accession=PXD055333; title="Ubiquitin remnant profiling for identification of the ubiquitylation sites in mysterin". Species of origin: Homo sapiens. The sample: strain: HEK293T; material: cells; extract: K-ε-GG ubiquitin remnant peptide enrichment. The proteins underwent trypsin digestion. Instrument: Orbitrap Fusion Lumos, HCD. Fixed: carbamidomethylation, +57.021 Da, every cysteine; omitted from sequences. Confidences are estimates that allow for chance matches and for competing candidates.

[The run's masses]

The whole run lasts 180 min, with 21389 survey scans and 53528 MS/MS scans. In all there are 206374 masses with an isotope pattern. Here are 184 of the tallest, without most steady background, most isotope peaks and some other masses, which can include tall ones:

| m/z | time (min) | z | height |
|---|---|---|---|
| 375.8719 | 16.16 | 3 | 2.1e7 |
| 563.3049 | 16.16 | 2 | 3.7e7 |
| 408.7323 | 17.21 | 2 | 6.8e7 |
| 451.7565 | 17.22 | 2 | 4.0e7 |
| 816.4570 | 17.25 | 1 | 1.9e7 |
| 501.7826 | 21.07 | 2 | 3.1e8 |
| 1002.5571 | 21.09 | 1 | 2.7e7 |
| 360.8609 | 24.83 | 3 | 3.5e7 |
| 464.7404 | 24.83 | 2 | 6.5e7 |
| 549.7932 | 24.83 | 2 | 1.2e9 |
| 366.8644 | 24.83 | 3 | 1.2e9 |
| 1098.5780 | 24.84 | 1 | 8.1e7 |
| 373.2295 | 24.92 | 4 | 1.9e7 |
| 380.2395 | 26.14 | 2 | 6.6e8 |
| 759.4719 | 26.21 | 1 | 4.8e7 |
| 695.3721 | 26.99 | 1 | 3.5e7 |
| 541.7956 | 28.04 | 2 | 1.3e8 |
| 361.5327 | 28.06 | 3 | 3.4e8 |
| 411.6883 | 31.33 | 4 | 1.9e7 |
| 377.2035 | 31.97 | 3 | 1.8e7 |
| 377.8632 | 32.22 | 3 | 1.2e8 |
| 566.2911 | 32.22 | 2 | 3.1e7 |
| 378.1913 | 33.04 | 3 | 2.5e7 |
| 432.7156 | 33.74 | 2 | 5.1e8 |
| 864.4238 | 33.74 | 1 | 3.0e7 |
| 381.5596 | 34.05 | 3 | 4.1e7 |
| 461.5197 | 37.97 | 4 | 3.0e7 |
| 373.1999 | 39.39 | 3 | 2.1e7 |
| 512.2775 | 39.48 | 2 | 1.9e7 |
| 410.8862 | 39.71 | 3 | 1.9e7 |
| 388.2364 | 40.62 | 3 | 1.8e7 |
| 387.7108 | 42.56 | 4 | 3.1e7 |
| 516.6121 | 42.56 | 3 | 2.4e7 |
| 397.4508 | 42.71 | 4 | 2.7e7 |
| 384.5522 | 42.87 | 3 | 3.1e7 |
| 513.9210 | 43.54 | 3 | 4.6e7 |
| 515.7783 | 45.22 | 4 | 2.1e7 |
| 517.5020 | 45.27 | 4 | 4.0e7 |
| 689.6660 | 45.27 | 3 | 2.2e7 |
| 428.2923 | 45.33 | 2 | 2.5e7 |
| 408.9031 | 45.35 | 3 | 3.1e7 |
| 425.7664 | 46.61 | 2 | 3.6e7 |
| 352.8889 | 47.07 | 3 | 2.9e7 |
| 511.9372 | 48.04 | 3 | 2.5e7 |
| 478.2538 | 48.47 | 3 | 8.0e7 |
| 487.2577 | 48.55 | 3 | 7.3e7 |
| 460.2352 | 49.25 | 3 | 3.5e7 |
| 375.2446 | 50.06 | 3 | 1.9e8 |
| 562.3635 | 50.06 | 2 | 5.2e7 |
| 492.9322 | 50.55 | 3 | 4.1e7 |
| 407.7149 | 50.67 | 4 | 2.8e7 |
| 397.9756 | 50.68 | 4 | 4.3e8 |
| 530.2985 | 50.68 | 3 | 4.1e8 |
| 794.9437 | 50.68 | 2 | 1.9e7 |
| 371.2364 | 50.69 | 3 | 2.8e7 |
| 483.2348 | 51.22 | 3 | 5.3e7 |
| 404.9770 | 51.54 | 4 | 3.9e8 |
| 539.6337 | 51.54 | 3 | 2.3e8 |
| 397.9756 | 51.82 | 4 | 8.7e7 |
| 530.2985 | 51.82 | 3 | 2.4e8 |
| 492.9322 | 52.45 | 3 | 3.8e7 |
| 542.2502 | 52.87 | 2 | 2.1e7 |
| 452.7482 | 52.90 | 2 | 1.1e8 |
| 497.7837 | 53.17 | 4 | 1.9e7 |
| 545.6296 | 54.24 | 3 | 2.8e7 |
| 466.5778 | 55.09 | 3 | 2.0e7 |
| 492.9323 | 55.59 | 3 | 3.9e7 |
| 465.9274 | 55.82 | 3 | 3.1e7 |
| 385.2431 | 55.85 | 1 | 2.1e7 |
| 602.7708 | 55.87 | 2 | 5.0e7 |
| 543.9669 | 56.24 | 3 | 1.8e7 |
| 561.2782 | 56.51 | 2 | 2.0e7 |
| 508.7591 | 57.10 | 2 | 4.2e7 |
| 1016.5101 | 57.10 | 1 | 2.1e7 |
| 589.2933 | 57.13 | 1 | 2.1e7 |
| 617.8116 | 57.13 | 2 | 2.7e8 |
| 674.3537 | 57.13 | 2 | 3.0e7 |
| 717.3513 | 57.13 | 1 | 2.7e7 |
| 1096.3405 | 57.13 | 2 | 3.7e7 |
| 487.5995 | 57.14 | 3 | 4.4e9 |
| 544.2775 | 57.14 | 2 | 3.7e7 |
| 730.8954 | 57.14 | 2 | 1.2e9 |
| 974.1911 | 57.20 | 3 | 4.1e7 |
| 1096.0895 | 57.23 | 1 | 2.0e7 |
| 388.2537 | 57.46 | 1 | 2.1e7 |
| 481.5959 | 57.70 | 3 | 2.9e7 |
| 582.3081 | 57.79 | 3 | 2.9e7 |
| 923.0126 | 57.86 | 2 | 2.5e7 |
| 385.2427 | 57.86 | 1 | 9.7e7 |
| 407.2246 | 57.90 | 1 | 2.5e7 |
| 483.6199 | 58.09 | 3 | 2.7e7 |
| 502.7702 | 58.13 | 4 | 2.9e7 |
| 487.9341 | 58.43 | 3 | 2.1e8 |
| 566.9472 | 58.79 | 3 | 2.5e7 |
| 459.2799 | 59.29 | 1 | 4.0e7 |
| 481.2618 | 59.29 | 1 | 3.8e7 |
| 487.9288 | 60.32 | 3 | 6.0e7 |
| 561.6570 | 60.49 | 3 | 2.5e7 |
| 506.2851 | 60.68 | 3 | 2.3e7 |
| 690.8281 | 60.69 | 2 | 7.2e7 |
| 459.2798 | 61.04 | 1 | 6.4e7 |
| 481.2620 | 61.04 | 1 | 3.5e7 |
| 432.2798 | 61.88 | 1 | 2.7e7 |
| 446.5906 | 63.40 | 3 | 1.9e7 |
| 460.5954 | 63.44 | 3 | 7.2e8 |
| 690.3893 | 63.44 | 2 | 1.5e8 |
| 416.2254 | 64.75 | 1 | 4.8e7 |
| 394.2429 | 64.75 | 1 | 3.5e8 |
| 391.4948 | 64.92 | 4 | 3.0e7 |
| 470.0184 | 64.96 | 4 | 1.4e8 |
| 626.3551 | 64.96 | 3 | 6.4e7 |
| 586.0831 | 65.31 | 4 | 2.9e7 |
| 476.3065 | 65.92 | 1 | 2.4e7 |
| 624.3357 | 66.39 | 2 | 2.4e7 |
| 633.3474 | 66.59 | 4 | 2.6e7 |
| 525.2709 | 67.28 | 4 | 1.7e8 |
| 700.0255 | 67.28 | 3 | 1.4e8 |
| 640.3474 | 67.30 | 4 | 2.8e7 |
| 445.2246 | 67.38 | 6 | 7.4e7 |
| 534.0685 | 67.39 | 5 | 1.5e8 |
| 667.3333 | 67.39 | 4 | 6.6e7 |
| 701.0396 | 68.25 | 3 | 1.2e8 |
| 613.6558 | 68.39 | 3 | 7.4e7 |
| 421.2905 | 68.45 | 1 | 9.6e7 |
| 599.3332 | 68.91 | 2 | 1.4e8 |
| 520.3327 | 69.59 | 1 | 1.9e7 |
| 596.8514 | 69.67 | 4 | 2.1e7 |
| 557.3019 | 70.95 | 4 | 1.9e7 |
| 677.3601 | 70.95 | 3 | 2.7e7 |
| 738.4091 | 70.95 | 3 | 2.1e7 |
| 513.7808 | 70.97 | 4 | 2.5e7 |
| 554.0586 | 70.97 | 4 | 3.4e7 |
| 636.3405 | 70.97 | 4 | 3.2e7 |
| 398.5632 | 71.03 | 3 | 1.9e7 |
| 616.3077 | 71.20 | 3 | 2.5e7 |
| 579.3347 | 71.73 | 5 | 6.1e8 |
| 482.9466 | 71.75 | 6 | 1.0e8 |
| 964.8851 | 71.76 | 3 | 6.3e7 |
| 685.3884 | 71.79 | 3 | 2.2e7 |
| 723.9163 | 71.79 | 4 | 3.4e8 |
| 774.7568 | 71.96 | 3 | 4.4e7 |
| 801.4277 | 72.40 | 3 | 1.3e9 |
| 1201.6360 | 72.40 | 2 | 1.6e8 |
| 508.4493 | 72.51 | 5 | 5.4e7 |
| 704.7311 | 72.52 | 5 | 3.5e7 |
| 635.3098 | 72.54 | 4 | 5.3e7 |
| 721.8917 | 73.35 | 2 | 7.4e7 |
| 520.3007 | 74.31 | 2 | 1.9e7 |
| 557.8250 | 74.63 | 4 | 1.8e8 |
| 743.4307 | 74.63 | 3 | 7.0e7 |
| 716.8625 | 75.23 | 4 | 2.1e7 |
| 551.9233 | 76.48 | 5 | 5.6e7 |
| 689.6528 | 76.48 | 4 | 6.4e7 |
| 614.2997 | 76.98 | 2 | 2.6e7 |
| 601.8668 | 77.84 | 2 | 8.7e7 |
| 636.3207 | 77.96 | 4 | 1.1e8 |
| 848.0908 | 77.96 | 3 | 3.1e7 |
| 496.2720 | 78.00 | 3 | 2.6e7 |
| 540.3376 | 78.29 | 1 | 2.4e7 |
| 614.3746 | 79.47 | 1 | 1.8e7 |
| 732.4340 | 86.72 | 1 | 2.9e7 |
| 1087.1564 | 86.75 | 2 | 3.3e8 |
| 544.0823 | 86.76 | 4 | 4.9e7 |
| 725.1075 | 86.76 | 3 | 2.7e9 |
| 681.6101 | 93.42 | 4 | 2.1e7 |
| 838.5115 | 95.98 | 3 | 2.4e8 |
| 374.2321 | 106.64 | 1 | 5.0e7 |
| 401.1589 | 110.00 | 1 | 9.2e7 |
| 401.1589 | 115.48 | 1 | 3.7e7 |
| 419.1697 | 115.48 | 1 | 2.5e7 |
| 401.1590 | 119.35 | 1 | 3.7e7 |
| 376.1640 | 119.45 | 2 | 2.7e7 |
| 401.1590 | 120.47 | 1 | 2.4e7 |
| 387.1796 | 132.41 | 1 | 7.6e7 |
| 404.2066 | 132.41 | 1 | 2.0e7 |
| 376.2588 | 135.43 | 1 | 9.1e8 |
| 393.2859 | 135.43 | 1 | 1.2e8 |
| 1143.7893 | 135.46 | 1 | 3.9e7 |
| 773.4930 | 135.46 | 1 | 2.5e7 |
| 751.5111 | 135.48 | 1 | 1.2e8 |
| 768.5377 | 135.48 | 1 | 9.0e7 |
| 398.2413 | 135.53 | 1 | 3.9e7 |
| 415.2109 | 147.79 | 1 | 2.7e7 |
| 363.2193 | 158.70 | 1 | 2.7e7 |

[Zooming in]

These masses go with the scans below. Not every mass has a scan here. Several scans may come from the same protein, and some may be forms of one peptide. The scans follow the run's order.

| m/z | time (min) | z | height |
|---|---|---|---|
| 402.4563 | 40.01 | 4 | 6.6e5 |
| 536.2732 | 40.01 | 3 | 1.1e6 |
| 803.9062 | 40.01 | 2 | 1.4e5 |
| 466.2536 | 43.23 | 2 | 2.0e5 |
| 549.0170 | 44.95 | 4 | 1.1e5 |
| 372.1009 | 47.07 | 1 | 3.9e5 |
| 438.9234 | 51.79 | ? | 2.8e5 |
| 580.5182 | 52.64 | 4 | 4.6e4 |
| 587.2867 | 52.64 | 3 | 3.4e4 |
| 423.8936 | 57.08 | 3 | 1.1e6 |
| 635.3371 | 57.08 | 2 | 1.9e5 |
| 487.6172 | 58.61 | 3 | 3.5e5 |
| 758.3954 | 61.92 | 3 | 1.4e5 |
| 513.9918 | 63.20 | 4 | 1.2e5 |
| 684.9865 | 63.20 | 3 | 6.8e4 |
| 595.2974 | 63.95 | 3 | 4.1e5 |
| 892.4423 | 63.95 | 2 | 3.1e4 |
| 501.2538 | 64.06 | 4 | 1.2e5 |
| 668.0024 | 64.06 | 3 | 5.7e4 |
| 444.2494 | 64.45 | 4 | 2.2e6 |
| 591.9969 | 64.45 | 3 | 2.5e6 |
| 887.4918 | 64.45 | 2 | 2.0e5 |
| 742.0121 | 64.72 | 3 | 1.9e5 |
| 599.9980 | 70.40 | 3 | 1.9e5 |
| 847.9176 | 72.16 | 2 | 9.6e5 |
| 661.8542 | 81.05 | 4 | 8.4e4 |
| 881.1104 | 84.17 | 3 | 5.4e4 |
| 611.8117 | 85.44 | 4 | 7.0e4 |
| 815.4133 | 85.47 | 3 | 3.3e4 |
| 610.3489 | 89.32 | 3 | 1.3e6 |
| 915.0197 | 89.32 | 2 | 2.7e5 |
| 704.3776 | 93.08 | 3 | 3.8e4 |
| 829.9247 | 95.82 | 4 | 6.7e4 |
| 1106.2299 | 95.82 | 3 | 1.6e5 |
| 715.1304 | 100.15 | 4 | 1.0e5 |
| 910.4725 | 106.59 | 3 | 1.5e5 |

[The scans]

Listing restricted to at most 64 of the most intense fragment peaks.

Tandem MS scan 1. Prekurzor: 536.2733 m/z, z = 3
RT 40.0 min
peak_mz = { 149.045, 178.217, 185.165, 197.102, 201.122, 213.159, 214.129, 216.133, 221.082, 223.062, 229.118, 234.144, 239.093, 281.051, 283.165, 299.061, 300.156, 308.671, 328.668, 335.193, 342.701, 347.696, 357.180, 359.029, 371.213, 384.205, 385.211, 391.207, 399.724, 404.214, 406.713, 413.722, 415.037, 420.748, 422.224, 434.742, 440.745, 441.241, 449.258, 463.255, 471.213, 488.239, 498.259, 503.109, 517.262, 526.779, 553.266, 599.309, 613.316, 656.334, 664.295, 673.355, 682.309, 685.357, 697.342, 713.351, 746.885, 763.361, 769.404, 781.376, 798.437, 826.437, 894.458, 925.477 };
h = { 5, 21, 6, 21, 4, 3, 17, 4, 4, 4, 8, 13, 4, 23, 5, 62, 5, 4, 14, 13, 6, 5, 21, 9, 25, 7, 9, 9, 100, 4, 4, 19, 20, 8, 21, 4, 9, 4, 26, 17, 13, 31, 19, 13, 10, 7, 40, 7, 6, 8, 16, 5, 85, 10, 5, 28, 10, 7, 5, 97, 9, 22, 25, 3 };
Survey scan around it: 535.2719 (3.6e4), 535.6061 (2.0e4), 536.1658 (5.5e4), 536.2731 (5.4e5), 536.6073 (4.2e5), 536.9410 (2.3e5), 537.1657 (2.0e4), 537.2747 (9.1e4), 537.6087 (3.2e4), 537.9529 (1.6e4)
Assigned peaks:
781.376,y7
682.309,y6
553.266,y5
713.351,b5
894.458,y8
826.437,b6
422.224,y4
197.102,b2-NH3
357.180,b5²⁺
413.722,b6²⁺
214.129,b2
463.255,b7²⁺
664.295,y6-H2O
335.193,y3
471.213,b4
234.144,y2
517.262,y12³⁺
685.357,a5
798.437,a6
656.334,internal RPCK[+114.0429]
229.118,internal VE
763.361,y7-H2O
185.165,internal IV-CO
613.316,internal PCK[+114.0429]I
697.342,y11²⁺
216.133,y2-H2O
201.122,internal VE-CO
404.214,y4-H2O
213.159,internal IV
Sequence: GRPCK[+114.0429]IVEMSTSK
How sure: 0.99

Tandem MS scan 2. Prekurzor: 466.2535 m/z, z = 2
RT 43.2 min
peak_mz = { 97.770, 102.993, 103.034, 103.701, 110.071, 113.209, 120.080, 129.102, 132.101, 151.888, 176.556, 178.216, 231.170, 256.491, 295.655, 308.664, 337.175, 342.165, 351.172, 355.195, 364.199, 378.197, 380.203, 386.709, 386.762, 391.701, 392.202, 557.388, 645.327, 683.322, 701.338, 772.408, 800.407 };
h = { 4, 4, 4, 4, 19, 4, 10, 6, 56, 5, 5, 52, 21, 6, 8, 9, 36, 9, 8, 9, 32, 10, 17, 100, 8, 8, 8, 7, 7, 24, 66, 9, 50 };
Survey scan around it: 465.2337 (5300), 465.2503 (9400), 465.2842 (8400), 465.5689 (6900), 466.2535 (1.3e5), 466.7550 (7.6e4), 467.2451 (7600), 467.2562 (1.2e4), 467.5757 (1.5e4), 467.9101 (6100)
Assigned peaks:
701.338,b5
132.101,y1
800.407,b6
683.322,b5-H2O
231.170,y2
110.071,immonium H
380.203,b2
120.080,immonium F
342.165,b5-H2O²⁺
772.408,a6
392.202,b6-H2O²⁺ isotope
391.701,b6-H2O²⁺
351.172,b5²⁺
Sequence: HK[+114.0429]SSFVI
How sure: 0.95

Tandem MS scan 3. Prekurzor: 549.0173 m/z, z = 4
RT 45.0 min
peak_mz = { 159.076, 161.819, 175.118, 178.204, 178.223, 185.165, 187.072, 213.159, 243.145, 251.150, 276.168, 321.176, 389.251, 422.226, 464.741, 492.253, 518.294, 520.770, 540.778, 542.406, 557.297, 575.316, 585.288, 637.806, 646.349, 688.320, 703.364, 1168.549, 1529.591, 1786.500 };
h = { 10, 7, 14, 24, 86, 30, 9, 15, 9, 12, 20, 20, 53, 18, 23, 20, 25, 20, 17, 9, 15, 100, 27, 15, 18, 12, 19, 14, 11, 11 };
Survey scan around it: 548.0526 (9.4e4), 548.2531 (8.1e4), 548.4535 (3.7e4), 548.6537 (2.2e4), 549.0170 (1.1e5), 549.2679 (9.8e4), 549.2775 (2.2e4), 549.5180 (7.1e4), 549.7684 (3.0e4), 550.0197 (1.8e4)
Assigned peaks:
575.316,y5
389.251,y3
185.165,a2
518.294,y4
276.168,y2
703.364,y7
646.349,y6
637.806,b10²⁺
213.159,b2
557.297,y5-H2O
175.118,y1
159.076,internal GE-CO
187.072,internal GE
243.145,internal NK
Sequence: IVK[+114.0429]MNKSEDDESGAGELTR
How sure: 0.55
Lower-ranked matches: IVKMNK[+114.0429]SEDDESGAGELTR, 0.45
Too few site-determining ions to place the modification firmly.

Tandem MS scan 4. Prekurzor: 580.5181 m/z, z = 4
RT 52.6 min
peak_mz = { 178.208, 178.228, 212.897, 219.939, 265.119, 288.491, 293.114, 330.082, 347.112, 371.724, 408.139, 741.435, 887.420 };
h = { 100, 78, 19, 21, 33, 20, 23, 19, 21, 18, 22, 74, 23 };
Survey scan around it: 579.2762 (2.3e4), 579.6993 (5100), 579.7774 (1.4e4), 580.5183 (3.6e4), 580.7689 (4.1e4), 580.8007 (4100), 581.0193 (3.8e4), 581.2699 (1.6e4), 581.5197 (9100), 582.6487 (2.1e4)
Assigned peaks:
741.435,y5
265.119,a2
293.114,b2
408.139,b3
Sequence: YEDICPSTHNM[+15.9949]DVPNIK[+114.0429]R
How sure: 0.60
Lower-ranked matches: other, 0.40

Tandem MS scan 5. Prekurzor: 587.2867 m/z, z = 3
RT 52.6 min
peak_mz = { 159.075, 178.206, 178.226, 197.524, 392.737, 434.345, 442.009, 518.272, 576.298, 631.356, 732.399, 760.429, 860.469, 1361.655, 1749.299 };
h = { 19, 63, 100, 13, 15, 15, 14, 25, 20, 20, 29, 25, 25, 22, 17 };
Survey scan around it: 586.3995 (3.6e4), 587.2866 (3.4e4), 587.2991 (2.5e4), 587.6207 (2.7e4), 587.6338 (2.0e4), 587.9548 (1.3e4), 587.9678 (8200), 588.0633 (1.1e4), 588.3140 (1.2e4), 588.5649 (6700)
Assigned peaks:
732.399,y6
518.272,y4
860.469,y7
631.356,y5
Sequence: K[+114.0429]YEM[+15.9949]FAQTLQQSR
How sure: 0.90

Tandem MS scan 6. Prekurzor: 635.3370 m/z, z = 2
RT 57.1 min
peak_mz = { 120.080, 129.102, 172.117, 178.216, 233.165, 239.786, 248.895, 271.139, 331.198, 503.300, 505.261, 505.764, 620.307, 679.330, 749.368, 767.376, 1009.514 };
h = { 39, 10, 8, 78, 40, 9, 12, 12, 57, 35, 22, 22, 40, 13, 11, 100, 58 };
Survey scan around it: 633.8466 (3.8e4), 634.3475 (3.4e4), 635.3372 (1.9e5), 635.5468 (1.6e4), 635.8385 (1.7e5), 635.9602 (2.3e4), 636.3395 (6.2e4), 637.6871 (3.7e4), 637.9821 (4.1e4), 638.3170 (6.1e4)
Assigned peaks:
767.376,y7
1009.514,y8
331.198,y3
620.307,y6
233.165,a2
120.080,immonium F
503.300,b3
505.764,y8²⁺ isotope
505.261,y8²⁺
749.368,y7-H2O
129.102,y1-H2O
Sequence: FLK[+114.0429]FGMTPSK
How sure: 0.90

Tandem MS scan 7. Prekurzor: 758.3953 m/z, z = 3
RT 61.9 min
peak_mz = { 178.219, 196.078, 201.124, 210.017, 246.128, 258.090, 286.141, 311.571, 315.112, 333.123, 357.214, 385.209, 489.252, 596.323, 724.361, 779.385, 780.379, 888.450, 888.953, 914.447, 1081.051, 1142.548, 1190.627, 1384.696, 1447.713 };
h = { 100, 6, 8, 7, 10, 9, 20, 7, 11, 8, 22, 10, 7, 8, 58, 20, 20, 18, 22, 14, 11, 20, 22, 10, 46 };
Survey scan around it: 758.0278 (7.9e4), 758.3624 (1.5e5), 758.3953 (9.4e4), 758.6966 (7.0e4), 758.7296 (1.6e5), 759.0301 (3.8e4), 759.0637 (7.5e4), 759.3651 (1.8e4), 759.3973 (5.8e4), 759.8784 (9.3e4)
Assigned peaks: -
Sequence: no confident match

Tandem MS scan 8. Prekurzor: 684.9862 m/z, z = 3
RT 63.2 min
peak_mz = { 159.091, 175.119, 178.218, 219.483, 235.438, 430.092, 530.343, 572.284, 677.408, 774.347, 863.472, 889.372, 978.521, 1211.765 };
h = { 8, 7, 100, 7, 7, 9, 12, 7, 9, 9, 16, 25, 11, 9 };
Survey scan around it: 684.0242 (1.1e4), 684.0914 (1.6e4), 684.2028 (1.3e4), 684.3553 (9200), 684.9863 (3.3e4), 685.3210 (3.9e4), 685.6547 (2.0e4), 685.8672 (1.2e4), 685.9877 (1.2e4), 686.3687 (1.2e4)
Assigned peaks:
889.372,b7
863.472,y6
530.343,y3
774.347,b6
677.408,y4
159.091,immonium W
175.119,y1
Sequence: MVREEEDWDDAFIK[+114.0429]R
How sure: 0.90

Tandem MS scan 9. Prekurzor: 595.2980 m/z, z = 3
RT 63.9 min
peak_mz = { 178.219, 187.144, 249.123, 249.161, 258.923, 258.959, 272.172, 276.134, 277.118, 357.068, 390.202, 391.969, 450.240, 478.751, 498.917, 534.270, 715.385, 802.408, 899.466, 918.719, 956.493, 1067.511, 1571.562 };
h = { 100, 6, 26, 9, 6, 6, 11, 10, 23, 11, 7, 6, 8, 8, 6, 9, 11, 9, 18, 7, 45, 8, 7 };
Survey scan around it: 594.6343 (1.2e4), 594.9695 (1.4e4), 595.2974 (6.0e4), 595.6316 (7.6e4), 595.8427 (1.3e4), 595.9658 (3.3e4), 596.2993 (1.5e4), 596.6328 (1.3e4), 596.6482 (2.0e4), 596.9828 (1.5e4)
Assigned peaks:
956.493,y8
249.123,a2
277.118,b2
899.466,y7
272.172,y2
715.385,y5
276.134,internal FQ
802.408,y6
534.270,y9-NH3²⁺
450.240,y7²⁺
478.751,y8²⁺
1067.511,y9-NH3
390.202,b3
Sequence: FELYFQGPSSNK[+114.0429]PR
How sure: 0.99

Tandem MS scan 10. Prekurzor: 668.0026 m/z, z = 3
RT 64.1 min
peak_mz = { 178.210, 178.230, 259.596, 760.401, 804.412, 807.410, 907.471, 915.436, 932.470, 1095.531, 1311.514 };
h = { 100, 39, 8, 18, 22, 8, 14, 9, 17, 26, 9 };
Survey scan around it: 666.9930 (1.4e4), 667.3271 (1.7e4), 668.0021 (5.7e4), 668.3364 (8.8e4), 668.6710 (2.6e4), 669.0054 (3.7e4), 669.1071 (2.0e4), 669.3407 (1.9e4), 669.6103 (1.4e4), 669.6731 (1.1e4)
Assigned peaks:
1095.531,y9
804.412,y7
760.401,b5
932.470,y8
907.471,b6
915.436,y8-NH3
Sequence: K[+114.0429]FLQEFYQDDELGKK
How sure: 0.90

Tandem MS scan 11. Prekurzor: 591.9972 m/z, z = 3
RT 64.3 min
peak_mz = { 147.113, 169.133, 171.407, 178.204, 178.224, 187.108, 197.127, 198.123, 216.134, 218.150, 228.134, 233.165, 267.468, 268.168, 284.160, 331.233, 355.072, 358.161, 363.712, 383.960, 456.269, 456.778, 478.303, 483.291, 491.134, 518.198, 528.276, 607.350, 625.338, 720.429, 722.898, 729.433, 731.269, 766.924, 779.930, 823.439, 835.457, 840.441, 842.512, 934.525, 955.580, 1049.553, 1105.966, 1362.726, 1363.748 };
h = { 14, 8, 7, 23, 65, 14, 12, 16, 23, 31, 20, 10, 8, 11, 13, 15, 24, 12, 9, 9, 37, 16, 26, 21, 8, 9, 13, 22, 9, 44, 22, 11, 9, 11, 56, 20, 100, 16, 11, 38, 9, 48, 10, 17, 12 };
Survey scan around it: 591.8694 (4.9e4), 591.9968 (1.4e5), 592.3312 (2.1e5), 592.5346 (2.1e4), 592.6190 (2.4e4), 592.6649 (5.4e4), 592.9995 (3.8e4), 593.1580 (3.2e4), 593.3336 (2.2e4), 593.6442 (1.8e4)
Assigned peaks:
835.457,y7
779.930,y13²⁺
1049.553,y9
720.429,y6
934.525,y8
218.150,y2
478.303,y4
216.134,b2
607.350,y5
483.291,b5
823.439,y14²⁺
1362.726,y11
198.123,b2-H2O
331.233,y3
147.113,y1
284.160,internal SPV
528.276,internal VAK[+114.0429]D
197.127,internal PV
358.161,internal DLE
268.168,internal PVA
169.133,internal PV-CO
Sequence: KSPVAK[+114.0429]DVDLEFLAK
How sure: 0.99

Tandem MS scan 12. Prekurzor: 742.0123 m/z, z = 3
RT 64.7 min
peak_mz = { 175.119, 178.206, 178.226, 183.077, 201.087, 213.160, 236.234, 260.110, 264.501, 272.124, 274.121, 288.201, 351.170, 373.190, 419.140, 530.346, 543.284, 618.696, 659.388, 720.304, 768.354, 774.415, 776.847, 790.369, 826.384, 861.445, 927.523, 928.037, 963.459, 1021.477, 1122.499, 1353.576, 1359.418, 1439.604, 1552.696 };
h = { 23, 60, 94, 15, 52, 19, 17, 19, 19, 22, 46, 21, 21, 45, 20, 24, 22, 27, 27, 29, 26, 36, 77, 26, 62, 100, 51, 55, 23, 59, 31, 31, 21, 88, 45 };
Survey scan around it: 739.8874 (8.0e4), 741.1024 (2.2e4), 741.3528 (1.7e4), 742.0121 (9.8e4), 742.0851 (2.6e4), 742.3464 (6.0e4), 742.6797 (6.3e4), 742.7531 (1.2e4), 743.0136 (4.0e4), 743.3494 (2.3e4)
Assigned peaks:
861.445,y6
1439.604,y11
776.847,y12²⁺
826.384,y13²⁺
1021.477,y7
201.087,b2
274.121,internal CI
373.190,internal VCI
1552.696,y12
774.415,y5
1122.499,y8
720.304,y11²⁺
659.388,y4
530.346,y3
175.119,y1
288.201,y2
419.140,internal SDDT
213.160,internal IV
183.077,b2-H2O
Sequence: EAVCIVLSDDTCSDEK[+114.0429]IR
How sure: 0.99

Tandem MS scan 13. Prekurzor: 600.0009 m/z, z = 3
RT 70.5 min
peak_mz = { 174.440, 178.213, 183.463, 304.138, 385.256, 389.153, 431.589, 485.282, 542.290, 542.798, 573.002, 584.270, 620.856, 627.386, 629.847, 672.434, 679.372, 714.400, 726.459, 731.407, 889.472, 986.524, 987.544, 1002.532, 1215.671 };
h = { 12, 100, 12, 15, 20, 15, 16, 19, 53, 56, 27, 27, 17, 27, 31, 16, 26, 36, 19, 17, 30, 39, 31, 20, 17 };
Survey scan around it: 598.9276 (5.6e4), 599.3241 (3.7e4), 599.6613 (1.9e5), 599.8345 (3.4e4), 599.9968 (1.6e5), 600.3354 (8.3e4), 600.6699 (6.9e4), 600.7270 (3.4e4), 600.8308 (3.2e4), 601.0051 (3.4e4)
Assigned peaks:
627.386,y5
679.372,y10²⁺
1002.532,y8
385.256,y3
726.459,y6
Sequence: QLAQIK[+114.0429]EM[+15.9949]VELPLR
How sure: 0.90

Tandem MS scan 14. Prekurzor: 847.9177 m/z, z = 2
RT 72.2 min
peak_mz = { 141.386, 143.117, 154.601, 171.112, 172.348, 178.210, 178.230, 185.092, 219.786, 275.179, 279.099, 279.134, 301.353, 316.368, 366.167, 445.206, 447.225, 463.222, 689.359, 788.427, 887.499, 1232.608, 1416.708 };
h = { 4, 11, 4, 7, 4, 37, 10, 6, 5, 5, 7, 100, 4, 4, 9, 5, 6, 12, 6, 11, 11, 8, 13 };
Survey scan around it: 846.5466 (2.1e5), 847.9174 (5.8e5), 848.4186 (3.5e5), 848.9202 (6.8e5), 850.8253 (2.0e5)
Assigned peaks:
279.134,y2
1416.708,b12
463.222,y4
788.427,b6
143.117,a2
887.499,b7
366.167,y3
1232.608,b10
171.112,b2
689.359,b5
447.225,b4
185.092,internal PS
445.206,y4-H2O
Sequence: AVEFK[+114.0429]VVETDPSPY
How sure: 0.99

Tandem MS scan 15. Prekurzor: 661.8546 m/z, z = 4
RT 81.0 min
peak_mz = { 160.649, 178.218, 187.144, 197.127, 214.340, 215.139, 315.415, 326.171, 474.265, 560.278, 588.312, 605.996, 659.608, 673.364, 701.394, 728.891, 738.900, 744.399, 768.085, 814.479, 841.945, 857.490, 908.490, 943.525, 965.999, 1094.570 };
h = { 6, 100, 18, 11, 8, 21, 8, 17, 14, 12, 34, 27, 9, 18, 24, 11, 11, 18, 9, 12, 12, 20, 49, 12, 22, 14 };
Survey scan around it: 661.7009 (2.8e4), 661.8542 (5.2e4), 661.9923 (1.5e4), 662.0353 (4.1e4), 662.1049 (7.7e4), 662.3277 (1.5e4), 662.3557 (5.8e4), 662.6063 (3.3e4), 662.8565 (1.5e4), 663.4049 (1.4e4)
Assigned peaks:
908.490,y14²⁺
588.312,y5
605.996,y14³⁺
701.394,y6
965.999,y15²⁺
215.139,b2
187.144,a2
673.364,y11-NH3²⁺
326.171,b3-H2O
474.265,y4
1094.570,y18²⁺
943.525,y8
814.479,y7
738.900,y12²⁺
197.127,b2-H2O
Sequence: LTELGTVDPK[+114.0429]NKYQELINDIAR
How sure: 0.70
Lower-ranked matches: LTELGTVDPKNK[+114.0429]YQELINDIAR, 0.20
Too few site-determining ions to place the modification firmly.

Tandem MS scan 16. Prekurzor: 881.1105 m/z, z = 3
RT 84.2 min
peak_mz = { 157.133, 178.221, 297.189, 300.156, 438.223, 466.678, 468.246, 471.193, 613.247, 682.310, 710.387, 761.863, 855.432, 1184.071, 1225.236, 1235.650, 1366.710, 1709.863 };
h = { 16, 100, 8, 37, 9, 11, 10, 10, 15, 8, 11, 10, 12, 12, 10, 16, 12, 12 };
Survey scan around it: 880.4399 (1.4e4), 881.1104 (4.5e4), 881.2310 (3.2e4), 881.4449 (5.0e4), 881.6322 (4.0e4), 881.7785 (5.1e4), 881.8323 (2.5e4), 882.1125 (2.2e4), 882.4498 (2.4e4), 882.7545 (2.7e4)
Assigned peaks:
300.156,b3
1235.650,y10
157.133,a2
855.432,y15²⁺
1366.710,y11
1709.863,y15
710.387,y5
468.246,y4
Sequence: AIDIYEQVGTNAMDSPLLK[+114.0429]YSAK
How sure: 0.90

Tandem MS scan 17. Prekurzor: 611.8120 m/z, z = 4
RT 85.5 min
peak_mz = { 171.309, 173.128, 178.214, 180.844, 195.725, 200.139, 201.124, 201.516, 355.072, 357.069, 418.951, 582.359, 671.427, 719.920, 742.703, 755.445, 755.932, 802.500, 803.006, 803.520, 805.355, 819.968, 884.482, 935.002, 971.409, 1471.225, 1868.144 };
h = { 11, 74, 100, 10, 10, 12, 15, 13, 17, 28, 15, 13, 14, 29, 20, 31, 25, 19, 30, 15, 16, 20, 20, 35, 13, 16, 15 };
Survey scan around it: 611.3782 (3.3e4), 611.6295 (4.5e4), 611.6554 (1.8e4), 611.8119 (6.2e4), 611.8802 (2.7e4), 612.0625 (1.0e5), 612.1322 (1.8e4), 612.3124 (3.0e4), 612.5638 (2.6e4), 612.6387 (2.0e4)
Assigned peaks:
173.128,a2
935.002,y15²⁺
755.445,y12²⁺
719.920,y11²⁺
819.968,y13²⁺
884.482,y14²⁺
201.124,b2
671.427,y6
582.359,y9²⁺
Sequence: SIEDMTEEAFQK[+114.0429]HIQALAIR
How sure: 0.90

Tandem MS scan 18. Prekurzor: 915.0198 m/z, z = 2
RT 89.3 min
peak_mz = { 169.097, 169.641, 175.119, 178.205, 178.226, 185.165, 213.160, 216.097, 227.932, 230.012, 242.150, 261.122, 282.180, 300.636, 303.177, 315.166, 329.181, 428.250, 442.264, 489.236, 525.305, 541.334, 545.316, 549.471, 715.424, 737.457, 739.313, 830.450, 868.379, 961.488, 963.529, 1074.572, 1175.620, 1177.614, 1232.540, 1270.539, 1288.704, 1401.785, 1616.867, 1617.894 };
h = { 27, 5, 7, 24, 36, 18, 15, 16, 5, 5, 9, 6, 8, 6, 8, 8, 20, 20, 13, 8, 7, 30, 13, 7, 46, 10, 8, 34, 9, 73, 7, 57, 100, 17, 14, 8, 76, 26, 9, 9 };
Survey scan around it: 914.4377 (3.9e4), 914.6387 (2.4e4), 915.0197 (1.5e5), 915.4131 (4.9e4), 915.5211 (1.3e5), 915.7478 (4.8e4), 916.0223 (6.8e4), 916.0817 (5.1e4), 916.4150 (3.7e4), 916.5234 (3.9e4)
Assigned peaks:
1175.620,y9
1288.704,y10
961.488,y7
1074.572,y8
715.424,y5
830.450,y6
541.334,b5
1401.785,y11
428.250,b4
329.181,internal SQL
185.165,a2
216.097,internal SQ
213.160,b2
442.264,internal SQLL
545.316,y3
737.457,b7-H2O
242.150,internal QL
1616.867,y13
315.166,internal VSQ
303.177,y2
282.180,b3-H2O
175.119,y1
Sequence: IVSQLLTLMDGLK[+114.0429]QR
How sure: 0.99

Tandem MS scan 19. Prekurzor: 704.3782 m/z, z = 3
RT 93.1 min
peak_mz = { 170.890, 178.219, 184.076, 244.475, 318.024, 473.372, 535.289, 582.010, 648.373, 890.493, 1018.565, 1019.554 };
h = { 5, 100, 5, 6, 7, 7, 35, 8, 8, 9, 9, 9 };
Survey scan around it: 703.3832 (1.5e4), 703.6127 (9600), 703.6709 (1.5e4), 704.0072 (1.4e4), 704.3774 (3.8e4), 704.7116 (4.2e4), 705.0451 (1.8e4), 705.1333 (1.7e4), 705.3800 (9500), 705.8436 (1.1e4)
Assigned peaks:
535.289,y4
1018.565,y8
890.493,y7
648.373,y5
Sequence: YAK[+114.0429]LFADAVQELLPQYK
How sure: 0.90

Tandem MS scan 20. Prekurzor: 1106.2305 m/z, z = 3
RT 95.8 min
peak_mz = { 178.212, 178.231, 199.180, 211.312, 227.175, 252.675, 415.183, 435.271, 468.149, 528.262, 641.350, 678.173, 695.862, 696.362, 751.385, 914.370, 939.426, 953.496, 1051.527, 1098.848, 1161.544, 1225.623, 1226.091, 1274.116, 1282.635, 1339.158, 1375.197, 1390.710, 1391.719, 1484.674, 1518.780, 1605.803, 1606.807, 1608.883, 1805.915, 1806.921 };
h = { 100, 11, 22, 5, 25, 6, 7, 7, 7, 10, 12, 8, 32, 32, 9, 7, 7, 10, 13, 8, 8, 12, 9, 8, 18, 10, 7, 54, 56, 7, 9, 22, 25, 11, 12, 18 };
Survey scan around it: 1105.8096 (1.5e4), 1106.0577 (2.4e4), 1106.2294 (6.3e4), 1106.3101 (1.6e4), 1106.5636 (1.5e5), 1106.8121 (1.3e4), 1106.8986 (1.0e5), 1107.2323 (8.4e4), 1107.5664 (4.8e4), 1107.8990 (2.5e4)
Assigned peaks:
1391.719,y10 isotope
1390.710,y10
696.362,y10²⁺ isotope
695.862,y10²⁺
227.175,b2
1606.807,y12 isotope
199.180,a2
1605.803,y12
1806.921,y14 isotope
1051.527,y8
1805.915,y14
641.350,b6
751.385,y11-NH3²⁺
1518.780,y11
435.271,y3
415.183,internal VDEA
Sequence: LIVDEAINEDNSVVSLSQPK[+114.0429]MDELQLFR
How sure: 0.90

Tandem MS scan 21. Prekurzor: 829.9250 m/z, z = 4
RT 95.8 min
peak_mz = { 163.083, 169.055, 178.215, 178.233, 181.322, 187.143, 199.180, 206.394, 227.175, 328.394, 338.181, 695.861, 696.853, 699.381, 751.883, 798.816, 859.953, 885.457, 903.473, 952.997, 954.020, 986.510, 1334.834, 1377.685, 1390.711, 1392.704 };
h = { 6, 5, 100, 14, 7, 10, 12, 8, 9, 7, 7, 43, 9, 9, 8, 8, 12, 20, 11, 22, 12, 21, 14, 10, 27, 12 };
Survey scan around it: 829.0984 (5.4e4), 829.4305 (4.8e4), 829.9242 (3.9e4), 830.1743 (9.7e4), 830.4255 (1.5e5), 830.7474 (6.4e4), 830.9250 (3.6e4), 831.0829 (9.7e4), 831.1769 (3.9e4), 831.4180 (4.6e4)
Same neutral mass as scan 20, in a different charge state and at about the same time. The peaks in common include scan 20's b2, y10 and y10²⁺.
Assigned peaks:
695.861,y10²⁺
1390.711,y10
952.997,y15²⁺
199.180,a2
859.953,y13²⁺
903.473,y14²⁺
1377.685,b24²⁺
227.175,b2
Sequence: LIVDEAINEDNSVVSLSQPK[+114.0429]MDELQLFR
How sure: 0.60
Lower-ranked matches: other, 0.40

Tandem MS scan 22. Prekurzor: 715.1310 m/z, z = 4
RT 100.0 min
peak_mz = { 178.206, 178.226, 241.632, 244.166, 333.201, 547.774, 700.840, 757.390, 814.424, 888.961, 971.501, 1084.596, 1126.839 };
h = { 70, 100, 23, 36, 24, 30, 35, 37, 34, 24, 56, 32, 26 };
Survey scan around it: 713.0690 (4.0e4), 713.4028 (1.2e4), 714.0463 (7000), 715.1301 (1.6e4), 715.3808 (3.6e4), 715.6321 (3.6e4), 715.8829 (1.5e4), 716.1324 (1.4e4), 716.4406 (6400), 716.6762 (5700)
Assigned peaks:
971.501,y9
757.390,b13²⁺
244.166,y2
700.840,b12²⁺
1084.596,y10
Sequence: K[+114.0429]AFEEAEKNAPAIIFIDELDAIAPK
How sure: 0.40
Lower-ranked matches: KAFEEAEK[+114.0429]NAPAIIFIDELDAIAPK, 0.20; other, 0.40
Too few site-determining ions to place the modification firmly.

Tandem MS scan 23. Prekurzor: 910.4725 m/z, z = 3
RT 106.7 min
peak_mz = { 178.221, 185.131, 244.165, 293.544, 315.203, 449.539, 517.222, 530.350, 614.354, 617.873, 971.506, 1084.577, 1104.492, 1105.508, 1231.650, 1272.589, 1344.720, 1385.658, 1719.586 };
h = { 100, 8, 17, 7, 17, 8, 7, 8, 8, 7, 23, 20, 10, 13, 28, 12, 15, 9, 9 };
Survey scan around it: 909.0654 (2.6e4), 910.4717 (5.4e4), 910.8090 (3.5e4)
Assigned peaks:
1231.650,y11
971.506,y9
1084.577,y10
315.203,y3
244.165,y2
1344.720,y12
1272.589,b11
1104.492,b9
1385.658,b12
614.354,y6
Sequence: AFEEAEK[+114.0429]NAPAIIFIDELDAIAPK
How sure: 0.90

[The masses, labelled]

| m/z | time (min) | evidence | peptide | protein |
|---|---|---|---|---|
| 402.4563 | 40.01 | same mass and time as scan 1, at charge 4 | GRPCK[+114.0429]IVEMSTSK | EIF5A (or a close relative) |
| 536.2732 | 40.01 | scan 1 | GRPCK[+114.0429]IVEMSTSK | EIF5A (or a close relative) |
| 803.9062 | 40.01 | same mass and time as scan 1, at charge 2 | GRPCK[+114.0429]IVEMSTSK | EIF5A (or a close relative) |
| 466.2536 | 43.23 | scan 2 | HK[+114.0429]SSFVI | JAM3 |
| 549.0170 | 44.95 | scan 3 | IVK[+114.0429]MNKSEDDESGAGELTR (site uncertain) | MCM7 |
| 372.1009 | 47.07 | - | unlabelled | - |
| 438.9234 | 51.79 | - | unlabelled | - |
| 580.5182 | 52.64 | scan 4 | YEDICPSTHNM[+15.9949]DVPNIK[+114.0429]R (uncertain) | EIF5A (or a close relative), if the peptide is right |
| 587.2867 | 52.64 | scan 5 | K[+114.0429]YEM[+15.9949]FAQTLQQSR | VCP |
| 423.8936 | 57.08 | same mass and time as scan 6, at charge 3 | FLK[+114.0429]FGMTPSK | VCP |
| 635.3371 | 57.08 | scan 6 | FLK[+114.0429]FGMTPSK | VCP |
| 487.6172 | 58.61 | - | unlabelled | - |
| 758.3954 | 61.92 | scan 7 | unlabelled | - |
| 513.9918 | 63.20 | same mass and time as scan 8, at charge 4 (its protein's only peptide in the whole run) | MVREEEDWDDAFIK[+114.0429]R | ZCCHC12 (rests on one peptide) |
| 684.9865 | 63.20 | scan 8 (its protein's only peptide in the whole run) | MVREEEDWDDAFIK[+114.0429]R | ZCCHC12 (rests on one peptide) |
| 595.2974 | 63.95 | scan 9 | FELYFQGPSSNK[+114.0429]PR | MCM7 |
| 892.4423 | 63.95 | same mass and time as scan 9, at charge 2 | FELYFQGPSSNK[+114.0429]PR | MCM7 |
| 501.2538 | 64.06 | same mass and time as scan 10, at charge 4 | K[+114.0429]FLQEFYQDDELGKK | MCM7 |
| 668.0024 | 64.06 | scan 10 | K[+114.0429]FLQEFYQDDELGKK | MCM7 |
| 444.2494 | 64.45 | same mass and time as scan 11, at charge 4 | KSPVAK[+114.0429]DVDLEFLAK | VCP |
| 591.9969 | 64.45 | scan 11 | KSPVAK[+114.0429]DVDLEFLAK | VCP |
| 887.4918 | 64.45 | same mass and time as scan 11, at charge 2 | KSPVAK[+114.0429]DVDLEFLAK | VCP |
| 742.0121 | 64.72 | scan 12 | EAVCIVLSDDTCSDEK[+114.0429]IR | VCP |
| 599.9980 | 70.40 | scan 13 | QLAQIK[+114.0429]EM[+15.9949]VELPLR | VCP |
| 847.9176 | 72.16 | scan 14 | AVEFK[+114.0429]VVETDPSPY | VCP |
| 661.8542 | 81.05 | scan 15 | LTELGTVDPK[+114.0429]NKYQELINDIAR (site uncertain) | IQGAP1 |
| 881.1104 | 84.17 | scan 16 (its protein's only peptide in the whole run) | AIDIYEQVGTNAMDSPLLK[+114.0429]YSAK | NAPA (rests on one peptide) |
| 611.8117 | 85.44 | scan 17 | SIEDMTEEAFQK[+114.0429]HIQALAIR | IDE |
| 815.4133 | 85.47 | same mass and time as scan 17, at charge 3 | SIEDMTEEAFQK[+114.0429]HIQALAIR | IDE |
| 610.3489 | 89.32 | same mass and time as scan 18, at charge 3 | IVSQLLTLMDGLK[+114.0429]QR | VCP |
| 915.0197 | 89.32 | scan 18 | IVSQLLTLMDGLK[+114.0429]QR | VCP |
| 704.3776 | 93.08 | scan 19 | YAK[+114.0429]LFADAVQELLPQYK | MCM7 |
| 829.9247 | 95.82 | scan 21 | LIVDEAINEDNSVVSLSQPK[+114.0429]MDELQLFR (uncertain) | VCP, if the peptide is right |
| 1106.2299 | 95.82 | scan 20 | LIVDEAINEDNSVVSLSQPK[+114.0429]MDELQLFR | VCP |
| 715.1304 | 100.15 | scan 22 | K[+114.0429]AFEEAEKNAPAIIFIDELDAIAPK (only a guess) | VCP, if the peptide is right |
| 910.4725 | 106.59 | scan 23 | AFEEAEK[+114.0429]NAPAIIFIDELDAIAPK | VCP |

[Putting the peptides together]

- Scans 3, 9, 10 and 19: 4 peptides of DNA replication licensing factor MCM7 (MCM7, P33993). These scans cover residues 15-29, 73-89, 134-147 and 303-321 of its 719 residues.
- Scans 5, 6, 11, 12, 13, 14, 18, 20 and 23: 9 peptides of Transitional endoplasmic reticulum ATPase (VCP, P55072). These scans cover residues 26-53, 66-83, 160-173, 212-225, 289-312, 324-338, 503-512, 663-677 and 754-766 of its 806 residues. Scans 21 and 22 may belong here too.